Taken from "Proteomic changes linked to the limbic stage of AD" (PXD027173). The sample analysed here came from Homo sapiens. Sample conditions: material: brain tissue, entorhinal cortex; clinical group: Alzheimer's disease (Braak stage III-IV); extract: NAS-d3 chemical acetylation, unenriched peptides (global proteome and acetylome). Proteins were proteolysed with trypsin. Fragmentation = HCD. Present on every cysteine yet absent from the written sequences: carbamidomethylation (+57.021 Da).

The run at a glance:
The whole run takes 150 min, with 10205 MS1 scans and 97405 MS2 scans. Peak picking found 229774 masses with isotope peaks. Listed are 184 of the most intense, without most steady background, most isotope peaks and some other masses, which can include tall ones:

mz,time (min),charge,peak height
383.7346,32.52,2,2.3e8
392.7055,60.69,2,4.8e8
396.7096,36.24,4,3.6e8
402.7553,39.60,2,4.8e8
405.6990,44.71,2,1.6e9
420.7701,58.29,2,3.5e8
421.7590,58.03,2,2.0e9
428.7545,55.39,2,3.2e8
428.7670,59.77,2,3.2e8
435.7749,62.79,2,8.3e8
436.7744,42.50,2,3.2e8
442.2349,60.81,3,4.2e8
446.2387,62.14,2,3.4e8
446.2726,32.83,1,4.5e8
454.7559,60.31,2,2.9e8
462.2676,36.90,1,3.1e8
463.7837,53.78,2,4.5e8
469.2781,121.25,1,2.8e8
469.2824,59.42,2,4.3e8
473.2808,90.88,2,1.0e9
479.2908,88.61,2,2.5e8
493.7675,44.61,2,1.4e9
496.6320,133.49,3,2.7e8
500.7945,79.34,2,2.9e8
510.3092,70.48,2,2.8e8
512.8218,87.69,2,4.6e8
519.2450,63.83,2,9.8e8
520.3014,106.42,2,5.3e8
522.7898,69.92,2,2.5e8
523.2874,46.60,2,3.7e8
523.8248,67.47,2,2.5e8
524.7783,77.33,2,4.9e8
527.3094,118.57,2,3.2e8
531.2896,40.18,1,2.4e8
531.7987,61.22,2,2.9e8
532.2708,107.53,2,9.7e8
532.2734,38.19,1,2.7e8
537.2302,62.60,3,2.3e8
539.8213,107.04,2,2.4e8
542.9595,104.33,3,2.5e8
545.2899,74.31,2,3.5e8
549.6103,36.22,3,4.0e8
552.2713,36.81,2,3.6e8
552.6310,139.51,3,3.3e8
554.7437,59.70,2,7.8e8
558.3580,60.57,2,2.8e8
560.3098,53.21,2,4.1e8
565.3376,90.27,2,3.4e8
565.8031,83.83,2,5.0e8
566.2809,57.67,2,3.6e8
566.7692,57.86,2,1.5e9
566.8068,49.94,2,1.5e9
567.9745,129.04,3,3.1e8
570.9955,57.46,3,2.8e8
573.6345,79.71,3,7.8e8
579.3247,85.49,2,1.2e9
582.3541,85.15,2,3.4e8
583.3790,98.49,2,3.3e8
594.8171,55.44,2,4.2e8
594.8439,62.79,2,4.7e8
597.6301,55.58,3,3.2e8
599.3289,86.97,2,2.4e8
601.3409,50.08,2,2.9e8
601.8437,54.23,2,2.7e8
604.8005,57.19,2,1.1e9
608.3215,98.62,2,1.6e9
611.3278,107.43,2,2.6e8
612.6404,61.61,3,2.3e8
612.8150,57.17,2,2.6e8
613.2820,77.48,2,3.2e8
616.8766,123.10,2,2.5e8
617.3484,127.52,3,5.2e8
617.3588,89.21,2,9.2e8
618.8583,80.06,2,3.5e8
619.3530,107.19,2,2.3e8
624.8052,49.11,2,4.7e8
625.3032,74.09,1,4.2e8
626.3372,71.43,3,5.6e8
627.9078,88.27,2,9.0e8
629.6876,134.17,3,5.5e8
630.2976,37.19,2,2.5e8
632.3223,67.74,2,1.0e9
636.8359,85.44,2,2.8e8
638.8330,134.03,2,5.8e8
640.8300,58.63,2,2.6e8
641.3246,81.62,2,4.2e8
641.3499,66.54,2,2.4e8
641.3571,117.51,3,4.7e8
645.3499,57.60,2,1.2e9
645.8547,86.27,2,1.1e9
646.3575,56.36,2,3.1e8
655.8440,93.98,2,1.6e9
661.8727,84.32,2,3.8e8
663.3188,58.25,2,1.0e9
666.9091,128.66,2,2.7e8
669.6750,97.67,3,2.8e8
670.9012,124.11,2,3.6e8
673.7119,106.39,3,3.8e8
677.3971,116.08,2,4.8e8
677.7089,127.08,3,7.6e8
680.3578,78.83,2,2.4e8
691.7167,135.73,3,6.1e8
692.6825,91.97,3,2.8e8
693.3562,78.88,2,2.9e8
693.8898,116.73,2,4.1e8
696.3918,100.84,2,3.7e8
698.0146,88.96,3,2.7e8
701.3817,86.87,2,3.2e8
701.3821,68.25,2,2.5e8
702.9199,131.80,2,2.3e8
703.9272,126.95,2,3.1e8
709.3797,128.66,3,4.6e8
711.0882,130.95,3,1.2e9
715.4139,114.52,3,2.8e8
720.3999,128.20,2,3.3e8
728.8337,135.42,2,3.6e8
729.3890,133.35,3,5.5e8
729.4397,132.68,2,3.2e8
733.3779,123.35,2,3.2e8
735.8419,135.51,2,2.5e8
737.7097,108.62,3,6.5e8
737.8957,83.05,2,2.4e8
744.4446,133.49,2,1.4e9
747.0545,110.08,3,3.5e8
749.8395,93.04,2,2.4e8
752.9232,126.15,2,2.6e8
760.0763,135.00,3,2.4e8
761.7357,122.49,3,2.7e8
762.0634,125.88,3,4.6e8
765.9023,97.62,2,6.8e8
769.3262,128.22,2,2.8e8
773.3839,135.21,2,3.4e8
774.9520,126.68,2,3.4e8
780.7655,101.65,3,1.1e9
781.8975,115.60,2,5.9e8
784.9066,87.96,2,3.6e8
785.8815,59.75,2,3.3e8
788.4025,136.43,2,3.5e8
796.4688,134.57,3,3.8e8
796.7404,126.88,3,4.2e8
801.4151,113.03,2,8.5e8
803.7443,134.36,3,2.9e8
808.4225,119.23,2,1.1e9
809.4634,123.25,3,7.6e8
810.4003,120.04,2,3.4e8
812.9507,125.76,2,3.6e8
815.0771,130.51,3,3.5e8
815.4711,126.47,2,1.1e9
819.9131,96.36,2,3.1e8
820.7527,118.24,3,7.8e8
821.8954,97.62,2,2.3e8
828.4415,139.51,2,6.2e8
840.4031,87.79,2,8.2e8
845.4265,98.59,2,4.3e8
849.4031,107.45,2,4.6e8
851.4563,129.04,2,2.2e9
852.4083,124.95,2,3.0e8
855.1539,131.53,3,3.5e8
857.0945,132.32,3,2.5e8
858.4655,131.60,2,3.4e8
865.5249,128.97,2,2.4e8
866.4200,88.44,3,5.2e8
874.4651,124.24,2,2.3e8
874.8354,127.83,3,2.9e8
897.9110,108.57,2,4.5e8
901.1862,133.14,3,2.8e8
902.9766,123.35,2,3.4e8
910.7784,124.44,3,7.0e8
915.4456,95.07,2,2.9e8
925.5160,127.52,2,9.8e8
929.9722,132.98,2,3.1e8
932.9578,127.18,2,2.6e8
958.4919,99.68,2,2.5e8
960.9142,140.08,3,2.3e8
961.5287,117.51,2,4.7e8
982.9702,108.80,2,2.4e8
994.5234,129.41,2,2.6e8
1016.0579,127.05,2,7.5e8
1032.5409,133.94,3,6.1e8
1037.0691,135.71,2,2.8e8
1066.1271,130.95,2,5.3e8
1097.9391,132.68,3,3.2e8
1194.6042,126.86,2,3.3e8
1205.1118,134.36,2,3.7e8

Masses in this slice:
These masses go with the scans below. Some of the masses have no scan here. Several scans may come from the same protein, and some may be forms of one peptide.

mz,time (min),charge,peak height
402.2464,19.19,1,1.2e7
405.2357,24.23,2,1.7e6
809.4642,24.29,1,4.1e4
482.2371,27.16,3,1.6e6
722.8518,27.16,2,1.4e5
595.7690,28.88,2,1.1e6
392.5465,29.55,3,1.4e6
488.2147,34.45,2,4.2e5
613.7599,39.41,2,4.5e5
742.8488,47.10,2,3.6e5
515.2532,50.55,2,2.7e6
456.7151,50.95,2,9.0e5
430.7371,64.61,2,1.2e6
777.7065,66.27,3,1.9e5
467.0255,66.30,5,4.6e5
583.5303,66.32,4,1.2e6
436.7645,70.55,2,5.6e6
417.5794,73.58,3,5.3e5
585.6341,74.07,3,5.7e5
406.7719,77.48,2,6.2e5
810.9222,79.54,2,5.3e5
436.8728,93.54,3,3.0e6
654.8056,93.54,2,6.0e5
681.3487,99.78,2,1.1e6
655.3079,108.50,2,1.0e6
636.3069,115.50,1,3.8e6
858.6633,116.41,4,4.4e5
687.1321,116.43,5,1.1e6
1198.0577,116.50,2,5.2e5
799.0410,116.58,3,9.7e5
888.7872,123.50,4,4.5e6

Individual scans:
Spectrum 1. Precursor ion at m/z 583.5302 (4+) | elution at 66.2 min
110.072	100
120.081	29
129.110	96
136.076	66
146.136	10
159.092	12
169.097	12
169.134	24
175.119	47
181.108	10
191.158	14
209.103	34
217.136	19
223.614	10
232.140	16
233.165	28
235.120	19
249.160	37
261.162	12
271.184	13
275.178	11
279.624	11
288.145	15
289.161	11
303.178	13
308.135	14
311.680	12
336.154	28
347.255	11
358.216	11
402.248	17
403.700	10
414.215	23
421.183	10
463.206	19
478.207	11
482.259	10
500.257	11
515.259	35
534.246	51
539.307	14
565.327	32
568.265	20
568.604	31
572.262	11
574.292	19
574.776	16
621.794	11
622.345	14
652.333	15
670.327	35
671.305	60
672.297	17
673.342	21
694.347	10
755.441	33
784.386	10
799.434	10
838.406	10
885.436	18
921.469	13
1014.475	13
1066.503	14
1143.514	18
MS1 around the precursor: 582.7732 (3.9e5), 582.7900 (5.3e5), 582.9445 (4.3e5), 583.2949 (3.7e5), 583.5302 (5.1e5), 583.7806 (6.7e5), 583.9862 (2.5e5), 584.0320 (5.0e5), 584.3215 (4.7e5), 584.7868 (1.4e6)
Proposed sequence: YLHAPDHGTPVEETLHACQR
ID confidence: 0.99
Source protein: Aflatoxin B1 aldehyde reductase member 2 (AKR7A2, O43488)
Fragment assignments:
- immonium H, 110.07
- immonium Y, 136.08
- y(1)+, 175.12
- a(2)+, 249.16
- y(2)+, 303.18
- y(5)++, 336.15
- b(3)+, 414.22
- int HAPD, 421.18
- y(3)+, 463.21
- y(4)+, 534.25
- y(9)++, 572.26
- y(10)++, 621.79
- y(11)++, 670.33
- y(5)+, 671.31
- y(6)+, 784.39
- y(7)+, 885.44
- y(8)+, 1014.48
- y(9)+, 1143.51

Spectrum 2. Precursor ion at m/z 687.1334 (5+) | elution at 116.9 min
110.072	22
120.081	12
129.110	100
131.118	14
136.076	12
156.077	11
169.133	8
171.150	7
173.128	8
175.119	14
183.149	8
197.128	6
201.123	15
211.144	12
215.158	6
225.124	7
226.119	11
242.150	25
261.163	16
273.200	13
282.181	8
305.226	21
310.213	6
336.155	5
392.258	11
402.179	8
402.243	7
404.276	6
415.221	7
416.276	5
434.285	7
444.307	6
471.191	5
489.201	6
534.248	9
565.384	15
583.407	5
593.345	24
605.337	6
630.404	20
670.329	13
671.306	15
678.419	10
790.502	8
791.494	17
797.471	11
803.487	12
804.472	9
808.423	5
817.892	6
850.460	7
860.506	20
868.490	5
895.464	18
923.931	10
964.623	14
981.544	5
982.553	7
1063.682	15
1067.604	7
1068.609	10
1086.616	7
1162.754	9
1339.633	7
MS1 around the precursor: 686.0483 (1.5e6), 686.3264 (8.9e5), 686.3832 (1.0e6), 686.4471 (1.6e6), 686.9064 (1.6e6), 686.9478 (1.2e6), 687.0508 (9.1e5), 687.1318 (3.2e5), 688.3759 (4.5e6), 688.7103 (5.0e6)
Against scan 1, this peptide measures about 1100.54 Da heavier. Recurring here: scan 1's y(1)+, y(4)+, y(5)+, y(5)++ and y(11)++.
Proposed sequence: LQCPQVDLFYLHAPDHGTPVEETLHACQR
ID confidence: 0.90
Source protein: Aflatoxin B1 aldehyde reductase member 2 (AKR7A2, O43488)
Fragment assignments:
- immonium H, 110.07
- immonium F, 120.08
- immonium Y, 136.08
- y(1)+, 175.12
- b(2)-NH3+, 225.12
- b(2)+, 242.15
- y(5)++, 336.16
- b(3)+, 402.18
- y(4)+, 534.25
- y(11)++, 670.33
- y(5)+, 671.31
- y(14)++, 817.89
- y(16)++, 923.93
- y(11)+, 1339.63

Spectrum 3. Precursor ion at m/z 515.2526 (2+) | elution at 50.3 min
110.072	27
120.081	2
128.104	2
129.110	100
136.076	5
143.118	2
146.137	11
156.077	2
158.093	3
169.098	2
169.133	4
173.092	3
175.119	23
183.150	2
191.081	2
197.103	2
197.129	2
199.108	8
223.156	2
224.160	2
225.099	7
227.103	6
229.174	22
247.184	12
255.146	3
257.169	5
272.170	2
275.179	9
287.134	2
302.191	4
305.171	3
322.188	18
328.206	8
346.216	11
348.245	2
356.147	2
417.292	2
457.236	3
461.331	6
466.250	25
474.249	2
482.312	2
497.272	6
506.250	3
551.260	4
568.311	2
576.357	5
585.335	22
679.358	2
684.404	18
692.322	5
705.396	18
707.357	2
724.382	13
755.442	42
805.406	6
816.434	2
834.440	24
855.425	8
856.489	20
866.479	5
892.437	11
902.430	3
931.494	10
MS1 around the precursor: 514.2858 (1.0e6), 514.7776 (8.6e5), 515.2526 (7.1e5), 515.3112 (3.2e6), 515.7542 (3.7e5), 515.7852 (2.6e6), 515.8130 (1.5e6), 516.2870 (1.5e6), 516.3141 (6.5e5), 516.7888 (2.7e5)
Proposed sequence: HSISMPAMR
ID confidence: 0.99
Source protein: Isoform 3 of Tumor protein D54 (TPD52L2, O43399-3) (or a close relative)
Fragment assignments:
- immonium H, 110.07
- y(1)-NH3+, 158.09
- y(1)+, 175.12
- a(2)+, 197.10
- b(2)+, 225.10
- y(4)+, 474.25
- prec-H2O++, 506.25
- y(6)+, 692.32
- y(7)+, 805.41
- y(8)+, 892.44

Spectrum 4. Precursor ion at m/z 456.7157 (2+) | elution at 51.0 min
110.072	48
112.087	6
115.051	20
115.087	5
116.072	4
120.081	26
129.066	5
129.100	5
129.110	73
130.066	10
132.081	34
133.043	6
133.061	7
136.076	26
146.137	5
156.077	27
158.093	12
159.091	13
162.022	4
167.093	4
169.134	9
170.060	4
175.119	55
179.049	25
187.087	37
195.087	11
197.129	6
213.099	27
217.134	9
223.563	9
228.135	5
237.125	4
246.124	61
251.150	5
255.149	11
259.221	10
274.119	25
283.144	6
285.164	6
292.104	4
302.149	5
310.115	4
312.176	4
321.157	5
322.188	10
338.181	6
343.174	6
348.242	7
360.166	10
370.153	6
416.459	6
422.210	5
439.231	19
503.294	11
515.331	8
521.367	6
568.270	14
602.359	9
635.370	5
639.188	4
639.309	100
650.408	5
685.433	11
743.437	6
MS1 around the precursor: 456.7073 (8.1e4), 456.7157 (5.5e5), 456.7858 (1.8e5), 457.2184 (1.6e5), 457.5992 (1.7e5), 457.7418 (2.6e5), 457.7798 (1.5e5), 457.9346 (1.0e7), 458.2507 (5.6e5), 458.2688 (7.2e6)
Proposed sequence: SWAETYR
ID confidence: 0.99
Source protein: Aflatoxin B1 aldehyde reductase member 2 (AKR7A2, O43488)
Fragment assignments:
- immonium R-NH3, 112.09
- immonium Y, 136.08
- y(1)-NH3+, 158.09
- immonium W, 159.09
- y(1)+, 175.12
- a(2)+, 246.12
- b(2)+, 274.12
- y(2)-NH3+, 321.16
- y(2)+, 338.18
- y(3)+, 439.23
- y(4)+, 568.27
- y(5)+, 639.31

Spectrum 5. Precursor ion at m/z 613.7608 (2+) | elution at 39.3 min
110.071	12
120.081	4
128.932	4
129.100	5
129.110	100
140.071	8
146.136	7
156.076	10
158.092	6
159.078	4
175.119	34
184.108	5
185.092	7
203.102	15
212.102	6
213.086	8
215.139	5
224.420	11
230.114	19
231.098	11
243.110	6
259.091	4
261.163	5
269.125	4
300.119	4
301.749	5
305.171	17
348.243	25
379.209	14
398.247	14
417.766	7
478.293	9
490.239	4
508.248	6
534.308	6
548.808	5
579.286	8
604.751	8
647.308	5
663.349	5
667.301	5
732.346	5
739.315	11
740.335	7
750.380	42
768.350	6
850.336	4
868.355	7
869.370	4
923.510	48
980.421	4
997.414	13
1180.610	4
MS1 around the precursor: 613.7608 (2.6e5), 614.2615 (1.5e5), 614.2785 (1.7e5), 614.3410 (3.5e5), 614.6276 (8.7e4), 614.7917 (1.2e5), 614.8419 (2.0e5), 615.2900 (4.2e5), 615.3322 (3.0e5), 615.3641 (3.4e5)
Proposed sequence: QTEECAEGFR
ID confidence: 0.99
Source protein: L-fucose kinase (FCSK, Q8N0W3)
Fragment assignments:
- immonium F, 120.08
- y(1)-NH3+, 158.09
- y(1)+, 175.12
- b(2)-H2O+, 212.10
- b(2)-NH3+, 213.09
- b(2)+, 230.11
- y(3)+, 379.21
- y(4)-H2O+, 490.24
- y(4)+, 508.25
- y(5)+, 579.29
- prec-H2O++, 604.75
- y(6)+, 739.32
- y(7)-H2O+, 850.34
- y(7)+, 868.36
- y(8)+, 997.41

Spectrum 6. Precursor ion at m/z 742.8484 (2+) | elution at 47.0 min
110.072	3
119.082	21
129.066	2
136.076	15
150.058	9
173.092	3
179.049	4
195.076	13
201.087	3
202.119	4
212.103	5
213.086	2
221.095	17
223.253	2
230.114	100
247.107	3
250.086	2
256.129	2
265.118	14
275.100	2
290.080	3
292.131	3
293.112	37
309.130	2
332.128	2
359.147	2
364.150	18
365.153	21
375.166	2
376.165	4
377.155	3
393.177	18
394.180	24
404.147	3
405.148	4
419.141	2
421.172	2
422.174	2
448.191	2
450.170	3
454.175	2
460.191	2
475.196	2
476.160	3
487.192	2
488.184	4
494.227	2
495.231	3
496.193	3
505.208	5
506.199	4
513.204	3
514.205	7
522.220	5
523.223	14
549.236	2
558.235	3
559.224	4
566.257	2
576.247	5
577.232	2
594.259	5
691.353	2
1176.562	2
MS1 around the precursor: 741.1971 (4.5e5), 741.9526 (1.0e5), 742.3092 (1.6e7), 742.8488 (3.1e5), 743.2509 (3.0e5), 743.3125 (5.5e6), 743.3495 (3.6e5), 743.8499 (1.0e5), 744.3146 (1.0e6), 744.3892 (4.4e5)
Proposed sequence: NGHQEVESPFQGR
ID confidence: 0.60
Other contenders: anything else (0.40)
Source protein: Sodium channel regulatory subunit beta-3 (SCN3B, Q9NY72), if the peptide is right
Fragment assignments:
- immonium H, 110.07
- b(3)+, 309.13
- y(6)+, 691.35
- y(10)+, 1176.56

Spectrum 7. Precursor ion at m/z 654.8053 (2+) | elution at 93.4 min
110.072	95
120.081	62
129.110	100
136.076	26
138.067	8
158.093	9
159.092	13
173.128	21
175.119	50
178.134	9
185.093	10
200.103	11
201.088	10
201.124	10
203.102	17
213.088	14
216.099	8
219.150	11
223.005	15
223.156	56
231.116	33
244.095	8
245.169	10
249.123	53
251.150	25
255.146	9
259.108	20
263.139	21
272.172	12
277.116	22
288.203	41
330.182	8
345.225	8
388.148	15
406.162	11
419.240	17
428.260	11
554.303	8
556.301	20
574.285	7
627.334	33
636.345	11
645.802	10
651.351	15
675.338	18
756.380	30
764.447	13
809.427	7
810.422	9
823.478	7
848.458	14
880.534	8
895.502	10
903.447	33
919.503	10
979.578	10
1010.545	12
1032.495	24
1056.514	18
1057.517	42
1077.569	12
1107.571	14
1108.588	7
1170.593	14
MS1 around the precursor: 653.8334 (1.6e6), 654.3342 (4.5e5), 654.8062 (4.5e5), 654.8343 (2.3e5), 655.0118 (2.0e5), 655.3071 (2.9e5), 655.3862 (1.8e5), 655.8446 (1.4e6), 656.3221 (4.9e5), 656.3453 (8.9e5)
Proposed sequence: EFEFEAHRPF
ID confidence: 0.99
Source protein: Sodium channel regulatory subunit beta-3 (SCN3B, Q9NY72)
Fragment assignments:
- immonium H, 110.07
- immonium F, 120.08
- a(2)+, 249.12
- b(2)-H2O+, 259.11
- y(2)+, 263.14
- b(2)+, 277.12
- b(3)-H2O+, 388.15
- b(3)+, 406.16
- y(3)+, 419.24
- y(4)+, 556.30
- y(5)+, 627.33
- prec-H2O++, 645.80
- y(6)+, 756.38
- y(7)+, 903.45
- y(8)+, 1032.50

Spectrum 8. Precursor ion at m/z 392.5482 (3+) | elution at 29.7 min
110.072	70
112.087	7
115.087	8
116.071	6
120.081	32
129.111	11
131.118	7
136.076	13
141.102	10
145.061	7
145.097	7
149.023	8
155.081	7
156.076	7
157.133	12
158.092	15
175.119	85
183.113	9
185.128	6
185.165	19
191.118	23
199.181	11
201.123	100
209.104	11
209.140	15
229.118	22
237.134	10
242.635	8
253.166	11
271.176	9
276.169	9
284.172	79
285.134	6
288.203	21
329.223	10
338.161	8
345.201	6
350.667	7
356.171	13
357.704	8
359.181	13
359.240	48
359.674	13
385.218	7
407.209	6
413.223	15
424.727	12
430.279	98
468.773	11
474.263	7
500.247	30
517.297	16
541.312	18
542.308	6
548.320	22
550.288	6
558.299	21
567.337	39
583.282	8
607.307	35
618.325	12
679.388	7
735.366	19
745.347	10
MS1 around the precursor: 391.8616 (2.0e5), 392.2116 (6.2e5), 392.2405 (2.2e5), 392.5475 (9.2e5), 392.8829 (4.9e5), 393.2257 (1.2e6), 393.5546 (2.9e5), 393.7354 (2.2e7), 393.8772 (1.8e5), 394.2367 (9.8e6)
Proposed sequence: DLVLQGHHTR
ID confidence: 0.99
Source protein: L-fucose kinase (FCSK, Q8N0W3)
Fragment assignments:
- immonium H, 110.07
- immonium R-NH3, 112.09
- y(1)-NH3+, 158.09
- y(1)+, 175.12
- a(2)+, 201.12
- b(2)+, 229.12
- y(2)+, 276.17
- y(6)-H2O++, 359.18
- y(6)-NH3++, 359.67
- y(3)+, 413.22
- y(7)++, 424.73
- y(8)++, 474.26
- y(4)+, 550.29
- y(5)+, 607.31
- y(6)+, 735.37
Another precursor seems to contribute: AFHAALR/2 at m/z 393.23, with y(2)+ 288.20, b(3)+ 356.17, y(3)+ 359.24, y(4)+ 430.28, y(5)+ 567.34

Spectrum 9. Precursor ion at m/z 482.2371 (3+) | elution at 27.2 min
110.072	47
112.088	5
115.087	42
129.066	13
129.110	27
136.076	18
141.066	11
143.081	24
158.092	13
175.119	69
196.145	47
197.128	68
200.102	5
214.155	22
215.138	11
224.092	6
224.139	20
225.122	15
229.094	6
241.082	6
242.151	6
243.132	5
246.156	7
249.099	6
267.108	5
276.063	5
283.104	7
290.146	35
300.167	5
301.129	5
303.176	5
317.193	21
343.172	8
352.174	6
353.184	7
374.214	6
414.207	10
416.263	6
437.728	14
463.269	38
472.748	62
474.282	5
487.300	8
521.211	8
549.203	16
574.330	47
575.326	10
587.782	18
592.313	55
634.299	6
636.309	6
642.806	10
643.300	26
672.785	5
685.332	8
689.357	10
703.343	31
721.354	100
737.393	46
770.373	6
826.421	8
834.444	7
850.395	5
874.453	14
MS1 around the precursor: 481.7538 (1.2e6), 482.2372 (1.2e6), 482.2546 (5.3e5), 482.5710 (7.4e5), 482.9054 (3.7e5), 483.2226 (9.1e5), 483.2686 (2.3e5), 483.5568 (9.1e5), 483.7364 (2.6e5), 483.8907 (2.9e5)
Proposed sequence: AAQGNEHYTGVAAR
ID confidence: 0.99
Source protein: Talin-2 (TLN2, Q9Y4G6)
Fragment assignments:
- immonium H, 110.07
- immonium R-NH3, 112.09
- a(2)+, 115.09
- immonium Y, 136.08
- b(2)+, 143.08
- y(1)-NH3+, 158.09
- y(1)+, 175.12
- int VAA, 242.15
- y(2)+, 246.16
- y(3)-NH3+, 300.17
- y(3)+, 317.19
- y(4)+, 416.26
- y(8)++, 437.73
- y(6)+, 574.33
- y(11)++, 587.78
- y(12)-H2O++, 642.81
- y(12)-NH3++, 643.30
- y(7)+, 737.39
- y(8)+, 874.45

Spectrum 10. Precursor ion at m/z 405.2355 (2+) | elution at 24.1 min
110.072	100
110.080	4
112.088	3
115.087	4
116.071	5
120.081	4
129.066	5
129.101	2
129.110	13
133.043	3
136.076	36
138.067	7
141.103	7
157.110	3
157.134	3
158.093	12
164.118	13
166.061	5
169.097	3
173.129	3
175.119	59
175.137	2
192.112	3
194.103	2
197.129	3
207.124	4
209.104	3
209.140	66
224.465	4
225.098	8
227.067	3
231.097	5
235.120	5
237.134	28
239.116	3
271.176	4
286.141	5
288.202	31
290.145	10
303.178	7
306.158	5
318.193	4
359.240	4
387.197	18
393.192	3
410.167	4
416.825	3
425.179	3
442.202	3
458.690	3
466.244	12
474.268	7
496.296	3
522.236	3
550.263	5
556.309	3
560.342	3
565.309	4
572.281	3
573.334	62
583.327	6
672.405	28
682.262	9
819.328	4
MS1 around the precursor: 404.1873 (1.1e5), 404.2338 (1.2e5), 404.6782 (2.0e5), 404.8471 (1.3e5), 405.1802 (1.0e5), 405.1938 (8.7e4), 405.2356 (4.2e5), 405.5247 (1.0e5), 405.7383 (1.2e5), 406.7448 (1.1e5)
Proposed sequence: HVVGEIR
ID confidence: 0.85
Other contenders: anything else (0.15)
Source protein: Galactokinase (GALK1, P51570)
Fragment assignments:
- immonium H, 110.07
- immonium R-NH3, 112.09
- y(1)-H2O+, 157.11
- y(1)-NH3+, 158.09
- y(1)+, 175.12
- a(2)+, 209.14
- b(2)+, 237.13
- y(2)-NH3+, 271.18
- int VGE, 286.14
- y(2)+, 288.20
- b(3)-H2O+, 318.19
- y(4)+, 474.27
- y(5)-NH3+, 556.31
- y(5)+, 573.33
- y(6)+, 672.41
Another precursor seems to contribute: GAPAPHCEMSR/3 at m/z 404.85, with b(2)+ 129.07, y(3)+ 393.19, y(4)+ 522.24, y(5)+ 682.26, y(6)+ 819.33

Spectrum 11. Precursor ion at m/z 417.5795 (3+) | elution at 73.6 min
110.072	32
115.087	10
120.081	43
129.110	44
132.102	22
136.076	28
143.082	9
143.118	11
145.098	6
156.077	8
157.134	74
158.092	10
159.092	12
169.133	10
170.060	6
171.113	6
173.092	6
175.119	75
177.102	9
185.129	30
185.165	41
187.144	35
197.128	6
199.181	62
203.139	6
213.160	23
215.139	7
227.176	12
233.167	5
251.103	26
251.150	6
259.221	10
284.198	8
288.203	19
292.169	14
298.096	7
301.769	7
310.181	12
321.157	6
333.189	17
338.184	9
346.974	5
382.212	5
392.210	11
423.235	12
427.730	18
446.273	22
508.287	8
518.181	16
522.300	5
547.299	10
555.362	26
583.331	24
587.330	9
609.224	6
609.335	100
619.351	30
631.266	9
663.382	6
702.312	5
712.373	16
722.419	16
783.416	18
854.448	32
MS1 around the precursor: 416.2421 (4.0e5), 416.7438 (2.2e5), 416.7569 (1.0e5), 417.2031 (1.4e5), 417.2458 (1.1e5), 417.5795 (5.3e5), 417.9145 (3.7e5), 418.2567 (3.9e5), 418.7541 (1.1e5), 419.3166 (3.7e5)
Proposed sequence: ALLVAAEHLSAR
ID confidence: 0.99
Source protein: L-fucose kinase (FCSK, Q8N0W3)
Fragment assignments:
- immonium H, 110.07
- a(2)+, 157.13
- y(1)-NH3+, 158.09
- y(1)+, 175.12
- b(2)+, 185.13
- int LVA, 284.20
- y(5)++, 292.17
- y(3)+, 333.19
- int HLS, 338.18
- y(7)++, 392.21
- y(8)++, 427.73
- y(4)+, 446.27
- y(5)+, 583.33
- y(6)+, 712.37
- y(7)+, 783.42
- y(8)+, 854.45

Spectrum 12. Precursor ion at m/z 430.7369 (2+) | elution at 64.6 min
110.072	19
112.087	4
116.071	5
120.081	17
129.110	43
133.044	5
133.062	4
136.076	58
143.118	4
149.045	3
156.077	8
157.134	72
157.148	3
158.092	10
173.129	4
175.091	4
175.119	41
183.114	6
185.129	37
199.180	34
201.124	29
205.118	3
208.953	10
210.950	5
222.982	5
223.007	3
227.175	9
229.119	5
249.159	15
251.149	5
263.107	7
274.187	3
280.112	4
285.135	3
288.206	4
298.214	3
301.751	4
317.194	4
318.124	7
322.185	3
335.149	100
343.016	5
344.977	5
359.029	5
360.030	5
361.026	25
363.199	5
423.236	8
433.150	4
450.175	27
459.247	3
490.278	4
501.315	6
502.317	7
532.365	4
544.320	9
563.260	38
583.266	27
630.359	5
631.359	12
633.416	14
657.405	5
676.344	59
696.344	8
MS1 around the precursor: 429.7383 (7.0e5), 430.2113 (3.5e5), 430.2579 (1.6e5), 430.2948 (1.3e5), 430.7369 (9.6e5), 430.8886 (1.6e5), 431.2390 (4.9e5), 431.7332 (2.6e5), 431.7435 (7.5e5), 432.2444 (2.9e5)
Proposed sequence: ALLIDCR
ID confidence: 0.98
Source protein: Galactokinase (GALK1, P51570)
Fragment assignments:
- immonium R-NH3, 112.09
- immonium C(cam), 133.04
- a(2)+, 157.13
- y(1)-NH3+, 158.09
- y(1)+, 175.12
- b(2)+, 185.13
- int LL-CO, 199.18
- int ID-CO, 201.12
- int LL, 227.18
- int ID, 229.12
- b(3)+, 298.21
- y(2)-NH3+, 318.12
- y(2)+, 335.15
- y(3)-NH3+, 433.15
- y(3)+, 450.18
- y(4)+, 563.26
- y(5)+, 676.34

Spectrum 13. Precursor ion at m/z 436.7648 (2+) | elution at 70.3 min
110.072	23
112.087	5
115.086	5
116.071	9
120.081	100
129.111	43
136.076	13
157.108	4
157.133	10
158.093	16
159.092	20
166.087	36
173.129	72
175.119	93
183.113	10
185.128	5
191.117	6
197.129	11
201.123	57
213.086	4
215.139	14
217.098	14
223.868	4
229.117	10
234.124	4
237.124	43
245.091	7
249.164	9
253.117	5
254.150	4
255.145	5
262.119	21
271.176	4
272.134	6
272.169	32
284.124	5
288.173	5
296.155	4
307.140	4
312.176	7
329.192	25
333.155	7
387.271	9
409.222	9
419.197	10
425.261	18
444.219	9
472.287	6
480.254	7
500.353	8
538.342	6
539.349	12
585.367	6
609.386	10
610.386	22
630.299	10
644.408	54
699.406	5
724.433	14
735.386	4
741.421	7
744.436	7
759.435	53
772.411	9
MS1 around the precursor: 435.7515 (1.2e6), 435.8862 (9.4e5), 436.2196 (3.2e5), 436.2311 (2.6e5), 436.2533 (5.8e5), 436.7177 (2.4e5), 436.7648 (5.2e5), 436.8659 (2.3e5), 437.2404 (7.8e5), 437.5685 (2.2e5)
Proposed sequence: IDGSLVIR
ID confidence: 0.98
Source protein: NADH-cytochrome b5 reductase 1 (CYB5R1, Q9UHQ9)
Fragment assignments:
- immonium R-NH3, 112.09
- y(1)-H2O+, 157.11
- y(1)-NH3+, 158.09
- y(1)+, 175.12
- a(2)+, 201.12
- b(2)+, 229.12
- y(2)-NH3+, 271.18
- y(3)+, 387.27
- y(4)+, 500.35
- y(6)+, 644.41
- y(7)-H2O+, 741.42
- y(7)+, 759.44

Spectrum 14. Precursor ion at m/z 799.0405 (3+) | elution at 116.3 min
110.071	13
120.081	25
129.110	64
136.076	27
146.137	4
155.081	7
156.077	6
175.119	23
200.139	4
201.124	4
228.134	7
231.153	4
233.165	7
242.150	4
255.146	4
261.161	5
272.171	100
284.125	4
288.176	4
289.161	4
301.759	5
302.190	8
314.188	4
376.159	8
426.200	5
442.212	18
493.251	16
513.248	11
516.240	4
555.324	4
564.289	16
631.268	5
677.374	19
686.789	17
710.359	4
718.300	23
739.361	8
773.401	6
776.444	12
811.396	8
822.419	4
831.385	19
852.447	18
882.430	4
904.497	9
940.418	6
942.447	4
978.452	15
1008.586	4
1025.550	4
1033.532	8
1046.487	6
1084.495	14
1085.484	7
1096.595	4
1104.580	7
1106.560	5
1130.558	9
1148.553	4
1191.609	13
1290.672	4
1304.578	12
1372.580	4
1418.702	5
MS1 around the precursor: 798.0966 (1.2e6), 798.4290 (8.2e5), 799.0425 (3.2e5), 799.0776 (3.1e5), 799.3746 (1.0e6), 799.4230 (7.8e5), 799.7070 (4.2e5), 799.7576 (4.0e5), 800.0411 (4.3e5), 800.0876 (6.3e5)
Proposed sequence: VPEAQTGQASDYGLFLSDEDPR
ID confidence: 0.99
Source protein: Talin-2 (TLN2, Q9Y4G6)
Fragment assignments:
- immonium F, 120.08
- immonium Y, 136.08
- y(1)+, 175.12
- int LS, 201.12
- int LF-CO, 233.17
- y(2)-NH3+, 255.15
- int LF, 261.16
- y(2)+, 272.17
- int PEAQ, 426.20
- y(4)+, 516.24
- y(5)+, 631.27
- y(6)+, 718.30
- b(8)+, 811.40
- y(7)+, 831.39
- b(9)+, 882.43
- y(8)+, 978.45
- b(11)+, 1084.50
- y(10)+, 1148.55
- b(13)+, 1304.58

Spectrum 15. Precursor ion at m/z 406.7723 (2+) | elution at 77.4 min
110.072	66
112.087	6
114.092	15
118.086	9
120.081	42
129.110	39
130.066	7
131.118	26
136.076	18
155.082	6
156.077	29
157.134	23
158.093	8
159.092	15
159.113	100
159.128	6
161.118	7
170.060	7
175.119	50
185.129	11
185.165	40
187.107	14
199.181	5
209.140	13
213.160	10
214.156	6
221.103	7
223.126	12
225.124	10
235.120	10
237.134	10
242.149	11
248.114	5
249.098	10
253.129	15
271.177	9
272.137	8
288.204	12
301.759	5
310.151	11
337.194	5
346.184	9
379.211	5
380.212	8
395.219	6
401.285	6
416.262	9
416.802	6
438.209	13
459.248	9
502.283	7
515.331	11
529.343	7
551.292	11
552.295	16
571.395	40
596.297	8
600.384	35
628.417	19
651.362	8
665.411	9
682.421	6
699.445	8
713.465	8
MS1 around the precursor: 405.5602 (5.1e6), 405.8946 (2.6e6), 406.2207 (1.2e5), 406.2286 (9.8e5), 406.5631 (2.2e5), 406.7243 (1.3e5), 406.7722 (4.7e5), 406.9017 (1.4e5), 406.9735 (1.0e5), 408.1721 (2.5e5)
Proposed sequence: VLAQLLR
ID confidence: 0.65
Other contenders: LQGLILR (0.25); anything else (0.10)
The fragments do not clearly separate these candidates.
Source protein: ProSAAS (PCSK1N, Q9UHG2) (or a close relative), if the peptide is right
Fragment assignments for the first candidate:
- immonium R-NH3, 112.09
- y(1)-NH3+, 158.09
- y(1)+, 175.12
- a(2)+, 185.17
- b(2)+, 213.16
- y(2)-NH3+, 271.18
- y(2)+, 288.20
- y(3)+, 401.29
- y(4)+, 529.34
- y(5)+, 600.38
- y(6)+, 713.47

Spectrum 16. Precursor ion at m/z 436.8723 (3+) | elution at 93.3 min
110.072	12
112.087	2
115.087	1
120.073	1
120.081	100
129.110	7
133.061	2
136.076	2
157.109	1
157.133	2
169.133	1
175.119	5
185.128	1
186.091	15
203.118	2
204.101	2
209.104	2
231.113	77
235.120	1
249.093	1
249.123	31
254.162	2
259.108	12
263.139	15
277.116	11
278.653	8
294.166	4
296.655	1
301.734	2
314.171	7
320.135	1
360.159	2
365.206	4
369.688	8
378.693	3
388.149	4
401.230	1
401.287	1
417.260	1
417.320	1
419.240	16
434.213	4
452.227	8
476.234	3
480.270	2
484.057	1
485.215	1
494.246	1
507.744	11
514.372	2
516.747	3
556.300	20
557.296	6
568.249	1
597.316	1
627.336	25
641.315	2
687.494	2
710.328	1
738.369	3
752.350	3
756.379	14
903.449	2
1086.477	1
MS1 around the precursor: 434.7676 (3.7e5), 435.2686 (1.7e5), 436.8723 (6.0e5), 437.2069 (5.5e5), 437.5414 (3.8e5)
The same neutral mass as scan 7, at another charge and at about the same time. The peaks in common include scan 7's b(2)+, y(2)+, y(3)+, y(4)+, y(5)+, y(6)+ and y(7)+.
Proposed sequence: EFEFEAHRPF
ID confidence: 0.99
Source protein: Sodium channel regulatory subunit beta-3 (SCN3B, Q9NY72)
Fragment assignments:
- immonium H, 110.07
- immonium R-NH3, 112.09
- immonium F, 120.08
- int AH, 209.10
- a(2)+, 249.12
- int RP, 254.16
- b(2)-H2O+, 259.11
- y(2)+, 263.14
- b(2)+, 277.12
- y(4)++, 278.65
- int HR, 294.17
- y(5)++, 314.17
- int AHR, 365.21
- y(6)-H2O++, 369.69
- y(6)++, 378.69
- b(3)-H2O+, 388.15
- y(3)-H2O+, 401.23
- y(3)+, 419.24
- y(7)++, 452.23
- int FEAH, 485.22
- int EAHR, 494.25
- y(8)-H2O++, 507.74
- y(8)++, 516.75
- y(4)+, 556.30
- y(5)+, 627.34
- y(6)-H2O+, 738.37
- y(6)+, 756.38
- y(7)+, 903.45

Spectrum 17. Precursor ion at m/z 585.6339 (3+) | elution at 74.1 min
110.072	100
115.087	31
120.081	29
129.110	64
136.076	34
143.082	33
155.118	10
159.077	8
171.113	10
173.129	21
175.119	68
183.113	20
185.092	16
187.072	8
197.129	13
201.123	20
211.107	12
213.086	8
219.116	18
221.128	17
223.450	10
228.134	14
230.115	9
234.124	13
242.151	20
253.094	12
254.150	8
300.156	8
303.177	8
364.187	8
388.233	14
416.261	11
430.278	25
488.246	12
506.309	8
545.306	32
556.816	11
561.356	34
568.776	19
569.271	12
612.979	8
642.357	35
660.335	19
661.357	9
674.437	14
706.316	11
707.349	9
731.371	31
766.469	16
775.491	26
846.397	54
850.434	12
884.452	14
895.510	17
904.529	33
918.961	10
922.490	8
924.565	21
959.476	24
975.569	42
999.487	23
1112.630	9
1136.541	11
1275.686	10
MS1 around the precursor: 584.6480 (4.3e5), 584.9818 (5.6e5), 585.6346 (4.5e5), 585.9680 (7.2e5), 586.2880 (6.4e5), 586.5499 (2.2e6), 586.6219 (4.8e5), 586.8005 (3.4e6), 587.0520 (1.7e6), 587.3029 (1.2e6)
Proposed sequence: AASIYLHDQNPDAALR
ID confidence: 0.99
Source protein: Coatomer subunit epsilon (COPE, O14579)
Fragment assignments:
- immonium H, 110.07
- a(2)+, 115.09
- immonium Y, 136.08
- b(2)+, 143.08
- y(1)+, 175.12
- b(3)+, 230.12
- int SIY, 364.19
- y(4)+, 430.28
- b(5)-H2O+, 488.25
- y(5)+, 545.31
- y(10)++, 568.78
- y(6)+, 642.36
- y(8)+, 884.45
- b(9)+, 999.49
- y(10)+, 1136.54

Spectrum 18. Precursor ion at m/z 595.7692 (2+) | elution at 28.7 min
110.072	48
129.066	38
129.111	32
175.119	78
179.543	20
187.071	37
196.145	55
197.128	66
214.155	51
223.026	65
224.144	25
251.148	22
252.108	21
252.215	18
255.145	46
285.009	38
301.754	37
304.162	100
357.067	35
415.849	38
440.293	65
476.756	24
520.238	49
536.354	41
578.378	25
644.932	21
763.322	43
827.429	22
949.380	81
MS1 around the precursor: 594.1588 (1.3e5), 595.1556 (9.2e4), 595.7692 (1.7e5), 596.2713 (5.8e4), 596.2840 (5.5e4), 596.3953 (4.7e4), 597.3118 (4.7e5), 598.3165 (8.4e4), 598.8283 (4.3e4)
Proposed sequence: QIGENETDER
ID confidence: 0.95
Source protein: Talin-2 (TLN2, Q9Y4G6)
Fragment assignments:
- y(1)+, 175.12
- a(2)+, 214.16
- y(2)+, 304.16
- y(4)+, 520.24
- y(6)+, 763.32
- y(8)+, 949.38

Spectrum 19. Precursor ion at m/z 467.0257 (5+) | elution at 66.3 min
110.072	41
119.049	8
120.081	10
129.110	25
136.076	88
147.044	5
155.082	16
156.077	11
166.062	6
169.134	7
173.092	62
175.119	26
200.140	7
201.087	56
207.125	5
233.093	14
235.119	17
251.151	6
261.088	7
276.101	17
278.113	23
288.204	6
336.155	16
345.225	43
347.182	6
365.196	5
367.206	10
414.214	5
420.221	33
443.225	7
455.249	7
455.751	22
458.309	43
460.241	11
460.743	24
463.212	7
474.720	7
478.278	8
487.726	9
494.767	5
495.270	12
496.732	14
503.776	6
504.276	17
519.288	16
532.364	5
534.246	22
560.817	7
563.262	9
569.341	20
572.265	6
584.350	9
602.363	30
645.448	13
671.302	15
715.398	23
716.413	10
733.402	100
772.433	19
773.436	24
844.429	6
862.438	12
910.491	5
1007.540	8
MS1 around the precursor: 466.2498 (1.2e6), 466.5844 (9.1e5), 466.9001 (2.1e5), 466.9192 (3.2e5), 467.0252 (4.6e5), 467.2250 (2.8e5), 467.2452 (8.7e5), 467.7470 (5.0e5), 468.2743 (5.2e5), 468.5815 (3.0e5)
Same neutral mass as scan 1, at another charge and at about the same time. The peaks in common include that scan's b(3)+, y(1)+, y(3)+, y(4)+, y(5)+, y(5)++ and y(9)++.
Proposed sequence: YLHAPDHGTPVEETLHACQR
ID confidence: 0.90
Source protein: Aflatoxin B1 aldehyde reductase member 2 (AKR7A2, O43488)
Fragment assignments:
- immonium H, 110.07
- immonium Y, 136.08
- y(1)+, 175.12
- y(5)++, 336.16
- b(3)+, 414.21
- y(7)++, 443.23
- y(3)+, 463.21
- b(9)-H2O++, 487.73
- b(9)++, 496.73
- y(4)+, 534.25
- y(9)-H2O++, 563.26
- y(9)++, 572.27
- y(5)+, 671.30

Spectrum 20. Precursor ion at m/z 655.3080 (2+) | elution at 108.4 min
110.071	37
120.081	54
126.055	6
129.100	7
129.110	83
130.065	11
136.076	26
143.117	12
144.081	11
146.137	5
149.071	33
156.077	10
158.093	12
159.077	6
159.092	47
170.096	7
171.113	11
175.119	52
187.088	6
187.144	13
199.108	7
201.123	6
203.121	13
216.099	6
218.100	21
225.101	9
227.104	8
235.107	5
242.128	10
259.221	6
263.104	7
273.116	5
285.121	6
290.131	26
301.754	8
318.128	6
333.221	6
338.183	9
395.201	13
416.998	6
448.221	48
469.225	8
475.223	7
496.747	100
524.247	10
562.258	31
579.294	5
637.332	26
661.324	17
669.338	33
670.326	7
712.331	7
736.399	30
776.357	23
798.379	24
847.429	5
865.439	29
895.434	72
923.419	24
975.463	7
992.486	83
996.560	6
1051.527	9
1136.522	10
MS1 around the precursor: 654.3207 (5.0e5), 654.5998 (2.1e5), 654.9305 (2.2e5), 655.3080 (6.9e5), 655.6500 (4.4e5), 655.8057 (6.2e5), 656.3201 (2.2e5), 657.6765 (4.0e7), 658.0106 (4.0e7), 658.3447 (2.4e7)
Proposed sequence: WMPPESIMYR
ID confidence: 0.99
Source protein: NT-3 growth factor receptor (NTRK3, Q16288) (or a close relative)
Fragment assignments:
- immonium Y, 136.08
- y(1)-NH3+, 158.09
- immonium W, 159.09
- y(1)+, 175.12
- int PE-CO, 199.11
- int SI, 201.12
- int PE, 227.10
- a(2)+, 290.13
- b(2)+, 318.13
- y(2)+, 338.18
- y(7)++, 448.22
- y(3)+, 469.23
- y(8)++, 496.75
- y(5)+, 669.34
- y(6)+, 798.38
- y(7)+, 895.43
- y(8)-NH3+, 975.46
- y(8)+, 992.49
Another precursor seems to contribute: GTGGVDTAAVGGVFDVSNADR/3 at m/z 655.65, with b(2)+ 159.08, b(3)+ 216.10, y(4)+ 475.22, y(5)+ 562.26, y(6)+ 661.32, y(7)+ 776.36, y(8)+ 923.42

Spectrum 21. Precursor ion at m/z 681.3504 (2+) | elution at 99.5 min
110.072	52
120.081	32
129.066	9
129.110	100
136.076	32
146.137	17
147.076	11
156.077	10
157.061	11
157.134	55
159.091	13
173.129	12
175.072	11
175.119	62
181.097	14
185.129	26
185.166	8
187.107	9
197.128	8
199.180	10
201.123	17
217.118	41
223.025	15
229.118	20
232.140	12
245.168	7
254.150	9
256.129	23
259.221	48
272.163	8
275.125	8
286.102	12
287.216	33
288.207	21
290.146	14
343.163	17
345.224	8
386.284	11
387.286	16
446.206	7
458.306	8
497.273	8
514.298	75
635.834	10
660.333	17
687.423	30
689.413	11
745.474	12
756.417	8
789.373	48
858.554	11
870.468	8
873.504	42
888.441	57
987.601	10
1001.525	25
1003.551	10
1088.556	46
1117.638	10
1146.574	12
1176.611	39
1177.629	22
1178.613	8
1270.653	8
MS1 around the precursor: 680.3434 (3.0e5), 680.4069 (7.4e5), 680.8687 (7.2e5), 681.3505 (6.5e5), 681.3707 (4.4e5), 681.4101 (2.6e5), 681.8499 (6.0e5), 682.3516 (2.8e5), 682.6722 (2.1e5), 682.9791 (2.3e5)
Proposed sequence: SSVSLVEQLEDR
ID confidence: 0.99
Source protein: Protein FAM81A (FAM81A, Q8TBF8)
Fragment assignments:
- a(2)+, 147.08
- b(2)-H2O+, 157.06
- b(2)+, 175.07
- y(1)+, 175.12
- b(3)-H2O+, 256.13
- y(2)+, 290.15
- b(4)-H2O+, 343.16
- y(5)+, 660.33
- y(6)+, 789.37
- y(7)+, 888.44
- y(8)+, 1001.53
- y(9)+, 1088.56

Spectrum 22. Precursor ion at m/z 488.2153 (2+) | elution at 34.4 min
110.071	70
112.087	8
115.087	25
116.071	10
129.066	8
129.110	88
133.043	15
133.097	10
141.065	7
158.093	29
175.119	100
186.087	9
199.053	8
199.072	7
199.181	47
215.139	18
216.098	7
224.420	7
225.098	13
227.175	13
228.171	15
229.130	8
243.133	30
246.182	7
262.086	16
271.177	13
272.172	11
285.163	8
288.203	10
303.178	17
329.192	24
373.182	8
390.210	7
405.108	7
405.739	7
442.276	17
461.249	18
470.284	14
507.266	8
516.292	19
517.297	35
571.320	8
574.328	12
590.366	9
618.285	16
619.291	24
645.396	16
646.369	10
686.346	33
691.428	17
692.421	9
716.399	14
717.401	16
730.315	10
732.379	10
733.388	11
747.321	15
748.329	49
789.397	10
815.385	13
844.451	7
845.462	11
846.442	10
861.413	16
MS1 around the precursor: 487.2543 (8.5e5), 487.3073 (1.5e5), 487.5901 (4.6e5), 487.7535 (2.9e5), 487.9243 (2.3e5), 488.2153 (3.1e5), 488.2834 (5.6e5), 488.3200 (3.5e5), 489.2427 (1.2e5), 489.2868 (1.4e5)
Proposed sequence: CEDELGPR
ID confidence: 0.99
Source protein: Astrotactin-1 (ASTN1, O14525)
Fragment assignments:
- immonium R-NH3, 112.09
- a(1)+, 133.04
- y(1)-NH3+, 158.09
- y(1)+, 175.12
- a(2)+, 262.09
- y(2)+, 272.17
- y(3)+, 329.19
- b(3)+, 405.11
- y(4)+, 442.28
- y(5)+, 571.32
- y(6)+, 686.35
- y(7)+, 815.39

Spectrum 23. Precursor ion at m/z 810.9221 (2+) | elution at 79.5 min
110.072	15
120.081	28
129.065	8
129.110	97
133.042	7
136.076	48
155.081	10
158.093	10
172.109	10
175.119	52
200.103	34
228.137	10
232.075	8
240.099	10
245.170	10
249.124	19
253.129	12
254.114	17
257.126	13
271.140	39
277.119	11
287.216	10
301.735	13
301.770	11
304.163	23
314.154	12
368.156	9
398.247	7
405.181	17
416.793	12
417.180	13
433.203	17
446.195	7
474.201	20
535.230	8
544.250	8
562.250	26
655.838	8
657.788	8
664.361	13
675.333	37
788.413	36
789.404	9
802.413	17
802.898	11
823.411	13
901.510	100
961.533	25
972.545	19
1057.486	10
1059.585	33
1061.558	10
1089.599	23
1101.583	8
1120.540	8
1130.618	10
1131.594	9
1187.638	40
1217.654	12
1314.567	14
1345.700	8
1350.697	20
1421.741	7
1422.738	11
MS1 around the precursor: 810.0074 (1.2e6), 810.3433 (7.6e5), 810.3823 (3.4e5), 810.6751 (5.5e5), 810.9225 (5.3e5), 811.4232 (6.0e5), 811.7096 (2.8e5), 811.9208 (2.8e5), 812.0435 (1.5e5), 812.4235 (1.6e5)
Proposed sequence: QAAYGASAPSVTSAALR
ID confidence: 0.99
Source protein: Aflatoxin B1 aldehyde reductase member 2 (AKR7A2, O43488)
Fragment assignments:
- int GA, 129.07
- immonium Y, 136.08
- y(1)-NH3+, 158.09
- a(2)+, 172.11
- y(1)+, 175.12
- b(2)+, 200.10
- b(3)-H2O+, 253.13
- b(3)-NH3+, 254.11
- b(3)+, 271.14
- b(4)-NH3+, 417.18
- b(5)-NH3+, 474.20
- b(6)-H2O+, 544.25
- prec-NH3++, 802.41
- y(9)+, 901.51
- y(10)+, 972.55
- y(11)+, 1059.59
- y(12)+, 1130.62
- y(13)+, 1187.64
- y(14)+, 1350.70
- y(15)+, 1421.74
- y(15)+ iso1, 1422.74

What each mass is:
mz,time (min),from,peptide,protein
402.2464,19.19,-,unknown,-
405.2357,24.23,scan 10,HVVGEIR,GALK1
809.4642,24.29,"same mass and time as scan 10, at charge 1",HVVGEIR,GALK1
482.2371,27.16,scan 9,AAQGNEHYTGVAAR,TLN2
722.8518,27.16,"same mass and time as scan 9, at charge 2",AAQGNEHYTGVAAR,TLN2
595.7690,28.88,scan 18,QIGENETDER,TLN2
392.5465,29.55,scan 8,DLVLQGHHTR,FCSK
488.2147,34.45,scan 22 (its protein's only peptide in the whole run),CEDELGPR,ASTN1 (rests on one peptide)
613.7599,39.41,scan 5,QTEECAEGFR,FCSK
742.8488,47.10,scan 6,NGHQEVESPFQGR (uncertain),"SCN3B, if the peptide is right"
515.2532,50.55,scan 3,HSISMPAMR,TPD52L2 (or a close relative)
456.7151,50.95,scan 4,SWAETYR,AKR7A2
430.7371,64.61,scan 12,ALLIDCR,GALK1
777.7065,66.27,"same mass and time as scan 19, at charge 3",YLHAPDHGTPVEETLHACQR,AKR7A2
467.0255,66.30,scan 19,YLHAPDHGTPVEETLHACQR,AKR7A2
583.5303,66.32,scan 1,YLHAPDHGTPVEETLHACQR,AKR7A2
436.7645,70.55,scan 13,IDGSLVIR,CYB5R1
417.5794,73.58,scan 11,ALLVAAEHLSAR,FCSK
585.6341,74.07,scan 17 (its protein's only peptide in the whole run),AASIYLHDQNPDAALR,COPE (rests on one peptide)
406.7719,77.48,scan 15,VLAQLLR (uncertain),"PCSK1N (or a close relative), if the peptide is right"
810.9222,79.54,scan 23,QAAYGASAPSVTSAALR,AKR7A2
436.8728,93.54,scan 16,EFEFEAHRPF,SCN3B
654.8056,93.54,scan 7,EFEFEAHRPF,SCN3B
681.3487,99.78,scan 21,SSVSLVEQLEDR,FAM81A
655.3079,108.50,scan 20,WMPPESIMYR,NTRK3 (or a close relative)
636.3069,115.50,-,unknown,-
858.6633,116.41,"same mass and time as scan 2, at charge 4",LQCPQVDLFYLHAPDHGTPVEETLHACQR,AKR7A2
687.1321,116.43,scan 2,LQCPQVDLFYLHAPDHGTPVEETLHACQR,AKR7A2
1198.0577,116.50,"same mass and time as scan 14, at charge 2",VPEAQTGQASDYGLFLSDEDPR,TLN2
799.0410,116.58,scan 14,VPEAQTGQASDYGLFLSDEDPR,TLN2
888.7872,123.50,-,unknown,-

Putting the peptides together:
- Scans 1, 2, 4, 19 and 23: 4 peptides of Aflatoxin B1 aldehyde reductase member 2 (AKR7A2, O43488). These scans cover residues 130-158, 255-261 and 281-297 of its 359 residues.
- Scans 5, 8 and 11: 3 peptides of L-fucose kinase (FCSK, Q8N0W3). These scans cover residues 63-74, 419-428 and 966-975 of its 1084 residues.
- Scans 9, 14 and 18: 3 peptides of Talin-2 (TLN2, Q9Y4G6). These scans cover residues 38-59, 657-666 and 1111-1124 of its 2542 residues.
- Scans 10 and 12: 2 peptides of Galactokinase (GALK1, P51570). These scans cover residues 198-204 and 280-286 of its 392 residues.